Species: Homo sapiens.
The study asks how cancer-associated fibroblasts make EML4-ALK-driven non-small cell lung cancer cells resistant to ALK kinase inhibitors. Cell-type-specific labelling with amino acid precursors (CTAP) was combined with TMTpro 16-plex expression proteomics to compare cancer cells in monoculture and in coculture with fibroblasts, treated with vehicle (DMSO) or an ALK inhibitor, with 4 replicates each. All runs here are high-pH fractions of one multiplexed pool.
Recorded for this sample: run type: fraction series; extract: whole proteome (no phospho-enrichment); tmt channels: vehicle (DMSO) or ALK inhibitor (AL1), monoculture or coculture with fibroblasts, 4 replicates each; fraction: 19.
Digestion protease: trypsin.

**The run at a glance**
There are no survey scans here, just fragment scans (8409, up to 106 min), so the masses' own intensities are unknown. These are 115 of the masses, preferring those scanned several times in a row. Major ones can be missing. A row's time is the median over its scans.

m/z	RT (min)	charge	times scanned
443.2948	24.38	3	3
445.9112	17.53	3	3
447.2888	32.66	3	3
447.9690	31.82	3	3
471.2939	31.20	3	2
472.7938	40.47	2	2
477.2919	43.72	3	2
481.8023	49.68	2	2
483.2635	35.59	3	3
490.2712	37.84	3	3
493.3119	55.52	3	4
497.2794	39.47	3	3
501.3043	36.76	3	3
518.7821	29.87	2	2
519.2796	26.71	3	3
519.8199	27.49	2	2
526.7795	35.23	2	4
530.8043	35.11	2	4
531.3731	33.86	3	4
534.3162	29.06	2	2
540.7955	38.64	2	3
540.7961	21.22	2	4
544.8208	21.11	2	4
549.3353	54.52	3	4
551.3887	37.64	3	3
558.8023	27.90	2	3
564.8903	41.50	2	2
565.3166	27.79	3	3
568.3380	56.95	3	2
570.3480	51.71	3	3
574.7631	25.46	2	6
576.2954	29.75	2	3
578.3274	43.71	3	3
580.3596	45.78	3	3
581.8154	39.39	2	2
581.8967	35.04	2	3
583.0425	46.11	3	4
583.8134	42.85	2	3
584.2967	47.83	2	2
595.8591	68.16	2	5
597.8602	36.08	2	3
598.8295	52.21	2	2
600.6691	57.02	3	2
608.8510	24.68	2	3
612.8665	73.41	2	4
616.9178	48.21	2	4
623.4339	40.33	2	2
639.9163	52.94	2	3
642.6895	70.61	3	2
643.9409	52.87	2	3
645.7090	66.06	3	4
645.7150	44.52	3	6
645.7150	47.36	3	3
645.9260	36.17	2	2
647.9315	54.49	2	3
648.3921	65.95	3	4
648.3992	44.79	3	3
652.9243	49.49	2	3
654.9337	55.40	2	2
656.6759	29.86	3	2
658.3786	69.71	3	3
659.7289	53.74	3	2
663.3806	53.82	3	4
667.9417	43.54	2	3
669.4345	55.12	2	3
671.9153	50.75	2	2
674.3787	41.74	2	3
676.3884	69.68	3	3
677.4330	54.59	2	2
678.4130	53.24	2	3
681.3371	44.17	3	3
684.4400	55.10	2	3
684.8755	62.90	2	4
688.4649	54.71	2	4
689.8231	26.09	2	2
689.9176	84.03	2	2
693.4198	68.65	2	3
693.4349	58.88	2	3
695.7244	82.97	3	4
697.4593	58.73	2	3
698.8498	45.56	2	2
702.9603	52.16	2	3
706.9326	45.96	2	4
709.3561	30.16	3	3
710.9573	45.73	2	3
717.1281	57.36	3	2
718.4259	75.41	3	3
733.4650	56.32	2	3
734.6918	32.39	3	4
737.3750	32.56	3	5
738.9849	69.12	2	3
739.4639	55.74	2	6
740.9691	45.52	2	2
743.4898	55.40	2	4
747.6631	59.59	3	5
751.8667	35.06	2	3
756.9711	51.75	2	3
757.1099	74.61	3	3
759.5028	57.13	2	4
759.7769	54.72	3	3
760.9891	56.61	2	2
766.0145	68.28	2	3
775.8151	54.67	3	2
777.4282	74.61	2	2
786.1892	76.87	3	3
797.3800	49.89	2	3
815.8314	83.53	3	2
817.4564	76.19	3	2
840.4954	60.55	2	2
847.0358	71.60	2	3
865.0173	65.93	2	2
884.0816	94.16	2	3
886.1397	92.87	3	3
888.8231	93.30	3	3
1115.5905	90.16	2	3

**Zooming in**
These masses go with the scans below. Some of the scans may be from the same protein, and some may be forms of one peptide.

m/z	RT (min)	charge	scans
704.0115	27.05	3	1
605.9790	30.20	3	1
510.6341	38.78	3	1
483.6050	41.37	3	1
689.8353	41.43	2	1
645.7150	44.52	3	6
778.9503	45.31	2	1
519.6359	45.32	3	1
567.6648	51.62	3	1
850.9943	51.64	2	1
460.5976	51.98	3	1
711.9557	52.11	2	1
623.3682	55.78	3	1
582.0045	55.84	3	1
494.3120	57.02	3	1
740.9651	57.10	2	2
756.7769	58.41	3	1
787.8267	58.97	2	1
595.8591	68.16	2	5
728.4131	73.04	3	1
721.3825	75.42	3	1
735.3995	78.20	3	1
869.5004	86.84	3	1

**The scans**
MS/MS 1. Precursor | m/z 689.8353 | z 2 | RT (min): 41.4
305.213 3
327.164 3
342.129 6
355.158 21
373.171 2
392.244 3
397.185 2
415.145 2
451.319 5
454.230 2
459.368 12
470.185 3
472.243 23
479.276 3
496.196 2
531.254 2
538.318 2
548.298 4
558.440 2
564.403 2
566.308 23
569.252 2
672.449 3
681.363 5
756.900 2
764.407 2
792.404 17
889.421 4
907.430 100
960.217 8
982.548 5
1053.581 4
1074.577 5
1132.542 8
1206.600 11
ID: (+304.21)-SSSPEDPGAEV (prob. 0.99)
From: U5 small nuclear ribonucleoprotein TSSC4 (TSSC4, Q9Y5U2)
Peak identities:
mz,ion
305.21,cleaved tag
342.13,internal PED
355.16,internal PGAE
392.24,b1
454.23,y5-H2O
472.24,y5
479.28,b2
538.32,a3
548.30,b3-H2O
566.31,b3
569.25,y6-H2O
764.41,a5
792.40,b5
889.42,b6-H2O
907.43,b6
1132.54,b9

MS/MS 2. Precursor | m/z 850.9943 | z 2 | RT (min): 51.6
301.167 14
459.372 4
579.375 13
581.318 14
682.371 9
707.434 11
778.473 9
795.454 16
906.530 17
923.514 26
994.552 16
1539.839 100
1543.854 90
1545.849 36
ID: (+304.21)-FETLQAQAGK(+304.21) (prob. 0.99)
From: Keratin, type II cytoskeletal 7 (KRT7, P08729) (or a close relative)
Peak identities:
mz,ion
579.38,y3
581.32,b2
682.37,b3
707.43,y4
778.47,y5
795.45,b4
906.53,y6
923.51,b5
994.55,b6

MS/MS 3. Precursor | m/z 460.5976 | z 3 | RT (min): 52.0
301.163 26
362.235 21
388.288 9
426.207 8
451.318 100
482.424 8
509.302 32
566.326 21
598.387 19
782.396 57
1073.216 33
ID: (+304.21)-GFGTDFK(+304.21) (prob. 0.99)
From: Beta-hexosaminidase subunit beta (HEXB, P07686)
Peak identities:
mz,ion
362.24,b1
451.32,y1
509.30,b2
566.33,b3
598.39,y2
782.40,b5

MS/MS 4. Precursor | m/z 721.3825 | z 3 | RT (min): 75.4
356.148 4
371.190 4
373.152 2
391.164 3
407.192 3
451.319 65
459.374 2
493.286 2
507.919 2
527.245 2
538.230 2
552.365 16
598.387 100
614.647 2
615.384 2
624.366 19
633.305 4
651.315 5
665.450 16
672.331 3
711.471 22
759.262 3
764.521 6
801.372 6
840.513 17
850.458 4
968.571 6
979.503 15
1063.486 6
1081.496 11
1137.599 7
ID: M(+15.99)AATFIGNSTAIQELFK(+304.21) (prob. 0.99)
From: Tubulin beta-4A chain (TUBB4A, P04350)
Peak identities:
mz,ion
371.19,internal IQE
373.15,b4-H2O
391.16,b4
451.32,y1
538.23,b5
598.39,y2
633.31,b6-H2O
651.32,b6
711.47,y3
840.51,y4
968.57,y5
1063.49,b11-H2O
1081.50,b11

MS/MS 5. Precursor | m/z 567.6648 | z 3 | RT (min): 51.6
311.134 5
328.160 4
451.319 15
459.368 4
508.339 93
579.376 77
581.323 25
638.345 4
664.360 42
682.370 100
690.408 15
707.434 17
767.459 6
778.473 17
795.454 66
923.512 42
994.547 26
Same neutral mass as scan 2, at another charge and at about the same time. Shared peaks include scan 2's b2, b3, b4, b5, b6, y3, y4 and y5.
ID: (+304.21)-FETLQAQAGK(+304.21) (prob. 0.99)
From: Keratin, type II cytoskeletal 7 (KRT7, P08729) (or a close relative)
Peak identities:
mz,ion
328.16,internal QAQ
451.32,y1
508.34,y2
579.38,y3
581.32,b2
664.36,b3-H2O
682.37,b3
690.41,y4-NH3
707.43,y4
767.46,a4
778.47,y5
795.45,b4
923.51,b5
994.55,b6

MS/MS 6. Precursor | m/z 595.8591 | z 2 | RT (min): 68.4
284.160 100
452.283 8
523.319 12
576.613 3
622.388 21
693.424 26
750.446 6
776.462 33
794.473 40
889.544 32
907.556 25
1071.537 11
ID: (+304.21)-FAVATLPPA (prob. 0.99)
From: Proteasome subunit beta type-6 (PSMB6, P28072)
Peak identities:
mz,ion
284.16,y3
452.28,b1
523.32,b2
622.39,b3
693.42,b4
776.46,b5-H2O
794.47,b5
889.54,b6-H2O
907.56,b6

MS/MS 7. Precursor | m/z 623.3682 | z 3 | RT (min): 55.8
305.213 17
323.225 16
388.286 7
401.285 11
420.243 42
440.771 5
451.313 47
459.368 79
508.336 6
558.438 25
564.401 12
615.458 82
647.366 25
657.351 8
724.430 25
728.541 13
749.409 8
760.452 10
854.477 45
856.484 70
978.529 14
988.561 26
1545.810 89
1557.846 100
ID: (+304.21)-DLNLLDRC(+57.02)IK(+304.21) (prob. 0.99)
From: Lanosterol 14-alpha demethylase (CYP51A1, Q16850)
Peak identities:
mz,ion
305.21,cleaved tag
420.24,b1
440.77,y4²⁺
451.31,y1
564.40,y2
647.37,b3
724.43,y3
760.45,b4
978.53,y5-NH3
988.56,b6

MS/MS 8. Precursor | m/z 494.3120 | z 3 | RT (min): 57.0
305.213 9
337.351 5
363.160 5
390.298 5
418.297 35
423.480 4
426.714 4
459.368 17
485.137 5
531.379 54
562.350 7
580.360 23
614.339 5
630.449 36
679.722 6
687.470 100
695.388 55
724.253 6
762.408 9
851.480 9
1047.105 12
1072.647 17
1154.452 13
ID: (+304.21)-LLVGVDEK(+304.21) (prob. 0.99)
From: ATP-citrate synthase (ACLY, P53396)
Peak identities:
mz,ion
305.21,cleaved tag
390.30,a1
418.30,b1
531.38,b2
562.35,y2-H2O
580.36,y2
630.45,b3
687.47,b4
695.39,y3
851.48,y5

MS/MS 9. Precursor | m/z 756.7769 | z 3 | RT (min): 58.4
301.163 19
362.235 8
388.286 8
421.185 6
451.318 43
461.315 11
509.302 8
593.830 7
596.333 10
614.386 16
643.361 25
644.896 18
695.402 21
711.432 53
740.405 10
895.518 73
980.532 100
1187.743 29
ID: (+304.21)-GFSVVADTPELQRIK(+304.21) (prob. 0.99)
From: LIM and SH3 domain protein 1 (LASP1, Q14847)
Peak identities:
mz,ion
362.24,b1
451.32,y1
509.30,b2
596.33,b3
644.90,y8²⁺
695.40,b4
980.53,b7
1187.74,y7

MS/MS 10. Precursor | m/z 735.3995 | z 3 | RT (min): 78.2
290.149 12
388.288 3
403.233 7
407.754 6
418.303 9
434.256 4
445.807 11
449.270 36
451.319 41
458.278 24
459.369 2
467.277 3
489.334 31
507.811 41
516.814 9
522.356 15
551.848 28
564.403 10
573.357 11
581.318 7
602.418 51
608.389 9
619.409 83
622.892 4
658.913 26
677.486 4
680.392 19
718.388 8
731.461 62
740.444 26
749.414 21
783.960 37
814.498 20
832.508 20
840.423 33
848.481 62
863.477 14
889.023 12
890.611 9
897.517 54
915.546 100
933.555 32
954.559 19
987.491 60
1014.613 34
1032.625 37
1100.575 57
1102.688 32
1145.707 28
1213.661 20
ID: (+304.21)-EFVC(+57.02)FLLQEDPAK(+304.21) (prob. 0.99)
From: Triple functional domain protein (TRIO, O75962)
Peak identities:
mz,ion
434.26,b1
451.32,y1
522.36,y2
619.41,y3
680.39,b3
840.42,b4
863.48,y5
987.49,b5
1100.58,b6
1213.66,b7

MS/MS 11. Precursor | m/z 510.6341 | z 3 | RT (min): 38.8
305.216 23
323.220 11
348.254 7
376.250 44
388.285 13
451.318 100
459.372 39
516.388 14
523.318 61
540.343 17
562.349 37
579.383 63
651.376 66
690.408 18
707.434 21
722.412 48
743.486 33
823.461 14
ID: (+304.21)-AFQATQQK(+304.21) (prob. 0.99)
From: Histone-lysine N-methyltransferase SETD7 (SETD7, Q8WTS6)
Peak identities:
mz,ion
348.25,a1
376.25,b1
451.32,y1
523.32,b2
562.35,y2-NH3
651.38,b3
690.41,y3-NH3
707.43,y3
722.41,b4
823.46,b5

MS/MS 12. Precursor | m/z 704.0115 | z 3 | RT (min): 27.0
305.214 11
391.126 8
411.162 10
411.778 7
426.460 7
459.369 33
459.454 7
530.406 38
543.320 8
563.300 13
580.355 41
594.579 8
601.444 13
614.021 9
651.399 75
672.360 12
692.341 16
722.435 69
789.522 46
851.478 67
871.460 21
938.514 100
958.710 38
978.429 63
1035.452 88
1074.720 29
ID: (+304.21)-EEEGGGDGHSEAAEK(+304.21) (prob. 0.99)
From: TELO2-interacting protein 2 (TTI2, Q6NXR4)
Peak identities:
mz,ion
305.21,cleaved tag
411.16,internal GHSE
563.30,b2
651.40,y3
692.34,b3
722.44,y4
851.48,y5
938.51,y6
978.43,b7
1035.45,b8

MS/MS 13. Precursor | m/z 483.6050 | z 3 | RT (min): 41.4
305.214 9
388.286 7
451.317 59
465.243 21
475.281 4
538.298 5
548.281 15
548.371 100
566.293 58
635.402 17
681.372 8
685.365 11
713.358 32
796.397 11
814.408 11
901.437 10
ID: (+304.21)-C(+57.02)TFTSPK(+304.21) (prob. 0.99)
From: Protein wntless homolog (WLS, Q5T9L3)
Peak identities:
mz,ion
305.21,cleaved tag
451.32,y1
465.24,b1
538.30,a2
548.28,b2-H2O
548.37,y2
566.29,b2
635.40,y3
685.37,a3
713.36,b3
796.40,b4-H2O
814.41,b4
901.44,b5

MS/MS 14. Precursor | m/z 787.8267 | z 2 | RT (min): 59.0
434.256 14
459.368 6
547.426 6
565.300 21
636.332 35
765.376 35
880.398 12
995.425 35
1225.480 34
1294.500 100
ID: (+304.21)-EMAEDDDDSFP (prob. 0.99)
From: 26S proteasome non-ATPase regulatory subunit 3 (PSMD3, O43242)
Peak identities:
mz,ion
434.26,b1
565.30,b2
636.33,b3
765.38,b4
880.40,b5
995.43,b6
1225.48,b8
1294.50,b9-H2O

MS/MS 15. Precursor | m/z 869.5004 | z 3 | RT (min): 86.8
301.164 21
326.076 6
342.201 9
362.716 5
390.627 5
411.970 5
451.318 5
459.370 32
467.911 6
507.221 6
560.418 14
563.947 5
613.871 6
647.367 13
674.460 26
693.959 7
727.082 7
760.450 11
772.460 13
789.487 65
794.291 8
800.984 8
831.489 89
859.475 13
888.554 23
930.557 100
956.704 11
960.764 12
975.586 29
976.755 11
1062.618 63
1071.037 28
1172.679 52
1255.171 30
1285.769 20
ID: unassigned

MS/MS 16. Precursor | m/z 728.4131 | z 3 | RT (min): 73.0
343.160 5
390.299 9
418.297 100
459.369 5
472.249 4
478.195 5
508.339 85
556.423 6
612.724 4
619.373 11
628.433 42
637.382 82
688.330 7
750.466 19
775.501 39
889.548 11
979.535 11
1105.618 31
ID: (+304.21)-IPLFNTDVDNLEGK(+304.21) (prob. 0.99)
From: Pseudouridylate synthase 7 homolog (PUS7, Q96PZ0)
Peak identities:
mz,ion
343.16,internal DNL
390.30,a1
418.30,b1
478.20,internal FNTD
508.34,y2
619.37,y3-H2O
628.43,b3
637.38,y3
688.33,internal PLFNTD
750.47,y4
775.50,b4
889.55,b5
979.54,y6
1105.62,b7

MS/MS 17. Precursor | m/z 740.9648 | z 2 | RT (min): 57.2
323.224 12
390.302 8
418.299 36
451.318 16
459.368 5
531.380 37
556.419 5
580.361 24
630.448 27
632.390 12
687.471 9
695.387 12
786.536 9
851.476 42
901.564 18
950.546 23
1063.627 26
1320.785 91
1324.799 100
Same neutral mass as scan 8, at another charge and at about the same time. Recurring here: that scan's b1, b2, b3, b4, y2, y3 and y5.
ID: (+304.21)-LLVGVDEK(+304.21) (prob. 0.99)
From: ATP-citrate synthase (ACLY, P53396)
Peak identities:
mz,ion
390.30,a1
418.30,b1
451.32,y1
531.38,b2
580.36,y2
630.45,b3
687.47,b4
695.39,y3
786.54,b5
851.48,y5
901.56,b6
950.55,y6
1063.63,y7

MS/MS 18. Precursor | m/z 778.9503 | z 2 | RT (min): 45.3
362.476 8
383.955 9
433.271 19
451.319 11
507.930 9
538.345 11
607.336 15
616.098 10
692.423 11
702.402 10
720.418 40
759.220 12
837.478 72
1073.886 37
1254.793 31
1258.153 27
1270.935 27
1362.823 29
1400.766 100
ID: (+304.21)-QSSLPAMSK(+304.21) (prob. 0.99)
From: Protein wntless homolog (WLS, Q5T9L3)
Peak identities:
mz,ion
433.27,b1
451.32,y1
538.35,y2
607.34,b3
692.42,a4
702.40,b4-H2O
720.42,b4
837.48,y5

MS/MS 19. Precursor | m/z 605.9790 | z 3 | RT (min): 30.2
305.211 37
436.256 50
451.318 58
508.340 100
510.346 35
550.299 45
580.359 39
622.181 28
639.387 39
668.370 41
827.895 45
ID: (+304.21)-MNPNC(+57.02)ARC(+57.02)GK(+304.21) (prob. 0.99)
From: LIM and SH3 domain protein 1 (LASP1, Q14847)
Peak identities:
mz,ion
305.21,cleaved tag
436.26,b1
451.32,y1
508.34,y2
550.30,b2
668.37,y3

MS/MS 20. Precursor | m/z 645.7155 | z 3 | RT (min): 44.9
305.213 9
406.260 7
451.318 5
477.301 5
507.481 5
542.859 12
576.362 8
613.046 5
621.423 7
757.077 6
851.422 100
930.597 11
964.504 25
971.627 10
ID: (+304.21)-TAVC(+57.02)DIPPRGLK(+304.21) (prob. 0.99)
From: Tubulin beta-4A chain (TUBB4A, P04350) (or a close relative)
Peak identities:
mz,ion
305.21,cleaved tag
406.26,b1
451.32,y1
477.30,b2
542.86,y7²⁺
576.36,b3
621.42,y3
851.42,b5
964.50,b6
971.63,y6

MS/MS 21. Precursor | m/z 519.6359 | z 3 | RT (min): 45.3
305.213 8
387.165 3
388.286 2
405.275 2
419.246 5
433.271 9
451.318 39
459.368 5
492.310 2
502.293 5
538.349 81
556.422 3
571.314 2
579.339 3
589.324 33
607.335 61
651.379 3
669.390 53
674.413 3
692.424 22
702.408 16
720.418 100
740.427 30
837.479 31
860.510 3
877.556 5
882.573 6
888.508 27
Same neutral mass as scan 18, in a different charge state and at about the same time. Recurring here: that scan's b1, b3, b4, y1, y2 and y5.
ID: (+304.21)-QSSLPAMSK(+304.21) (prob. 0.99)
From: Protein wntless homolog (WLS, Q5T9L3)
Peak identities:
mz,ion
305.21,cleaved tag
387.17,internal PAMS
405.28,a1
419.25,y5²⁺
433.27,b1
451.32,y1
492.31,a2
502.29,b2-H2O
538.35,y2
579.34,a3
589.32,b3-H2O
607.34,b3
651.38,y3-H2O
669.39,y3
692.42,a4
702.41,b4-H2O
720.42,b4
740.43,y4
837.48,y5
860.51,a6
888.51,b6

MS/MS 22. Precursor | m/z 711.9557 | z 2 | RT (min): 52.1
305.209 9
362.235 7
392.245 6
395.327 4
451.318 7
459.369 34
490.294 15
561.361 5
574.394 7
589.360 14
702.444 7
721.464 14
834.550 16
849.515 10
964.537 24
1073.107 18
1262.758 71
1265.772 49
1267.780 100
ID: (+304.21)-GNLLRNK(+304.21) (prob. 0.75)
From: Breast cancer anti-estrogen resistance protein 3 (BCAR3, O75815), if the peptide is right
Peak identities:
mz,ion
362.24,b1
451.32,y1
561.36,a3
589.36,b3
702.44,b4
721.46,y3
834.55,y4

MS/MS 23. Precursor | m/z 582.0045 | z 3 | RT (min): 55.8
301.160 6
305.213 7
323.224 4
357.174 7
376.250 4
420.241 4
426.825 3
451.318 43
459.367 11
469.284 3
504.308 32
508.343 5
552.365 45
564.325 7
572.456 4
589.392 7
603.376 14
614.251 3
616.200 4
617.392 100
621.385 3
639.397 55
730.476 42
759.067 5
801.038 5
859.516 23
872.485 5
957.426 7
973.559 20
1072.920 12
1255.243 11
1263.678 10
ID: (+304.21)-AGAIIENMSTK(+304.21) via the M+1 peak (prob. 0.99)
From: Protein wntless homolog (WLS, Q5T9L3)
Peak identities:
mz,ion
305.21,cleaved tag
357.17,internal IEN
376.25,b1
451.32,y1
504.31,b3
552.37,y2
617.39,b4
621.39,y3-H2O
639.40,y3
730.48,b5
859.52,b6
973.56,b7

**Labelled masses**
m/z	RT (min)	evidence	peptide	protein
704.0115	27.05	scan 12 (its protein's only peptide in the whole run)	(+304.21)-EEEGGGDGHSEAAEK(+304.21)	TTI2 (rests on one peptide)
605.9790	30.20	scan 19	(+304.21)-MNPNC(+57.02)ARC(+57.02)GK(+304.21)	LASP1
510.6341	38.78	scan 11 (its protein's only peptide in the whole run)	(+304.21)-AFQATQQK(+304.21)	SETD7 (rests on one peptide)
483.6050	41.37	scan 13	(+304.21)-C(+57.02)TFTSPK(+304.21)	WLS
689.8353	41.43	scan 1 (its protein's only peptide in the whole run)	(+304.21)-SSSPEDPGAEV	TSSC4 (rests on one peptide)
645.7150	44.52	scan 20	(+304.21)-TAVC(+57.02)DIPPRGLK(+304.21)	TUBB4A (or a close relative)
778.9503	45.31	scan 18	(+304.21)-QSSLPAMSK(+304.21)	WLS
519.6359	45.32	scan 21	(+304.21)-QSSLPAMSK(+304.21)	WLS
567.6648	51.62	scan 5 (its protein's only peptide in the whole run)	(+304.21)-FETLQAQAGK(+304.21)	KRT7 (or a close relative) (rests on one peptide)
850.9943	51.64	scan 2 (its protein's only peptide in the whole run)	(+304.21)-FETLQAQAGK(+304.21)	KRT7 (or a close relative) (rests on one peptide)
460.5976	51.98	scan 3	(+304.21)-GFGTDFK(+304.21)	HEXB
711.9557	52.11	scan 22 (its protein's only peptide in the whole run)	(+304.21)-GNLLRNK(+304.21) (uncertain)	BCAR3, if the peptide is right (rests on one peptide)
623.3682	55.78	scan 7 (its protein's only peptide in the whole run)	(+304.21)-DLNLLDRC(+57.02)IK(+304.21)	CYP51A1 (rests on one peptide)
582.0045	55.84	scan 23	(+304.21)-AGAIIENMSTK(+304.21) via the M+1 peak	WLS
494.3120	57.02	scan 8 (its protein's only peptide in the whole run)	(+304.21)-LLVGVDEK(+304.21)	ACLY (rests on one peptide)
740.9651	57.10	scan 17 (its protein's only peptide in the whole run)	(+304.21)-LLVGVDEK(+304.21)	ACLY (rests on one peptide)
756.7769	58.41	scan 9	(+304.21)-GFSVVADTPELQRIK(+304.21)	LASP1
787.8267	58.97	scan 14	(+304.21)-EMAEDDDDSFP	PSMD3
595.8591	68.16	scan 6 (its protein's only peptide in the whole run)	(+304.21)-FAVATLPPA	PSMB6 (rests on one peptide)
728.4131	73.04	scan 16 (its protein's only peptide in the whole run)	(+304.21)-IPLFNTDVDNLEGK(+304.21)	PUS7 (rests on one peptide)
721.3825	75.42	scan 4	M(+15.99)AATFIGNSTAIQELFK(+304.21)	TUBB4A
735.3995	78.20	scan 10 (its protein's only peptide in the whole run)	(+304.21)-EFVC(+57.02)FLLQEDPAK(+304.21)	TRIO (rests on one peptide)
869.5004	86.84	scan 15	no label	-

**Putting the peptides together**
- Scans 4 and 20: 2 peptides of Tubulin beta-4A chain (TUBB4A, P04350). These scans cover residues 351-379 of its 444 residues. 1 of the peptides could also come from a close relative.
- Scans 9 and 19: 2 peptides of LIM and SH3 domain protein 1 (LASP1, Q14847). These scans cover residues 1-10 and 97-111 of its 261 residues.
- Scans 13, 18, 21 and 23: 3 peptides of Protein wntless homolog (WLS, Q5T9L3). These scans cover residues 2-12, 162-168 and 411-419 of its 541 residues.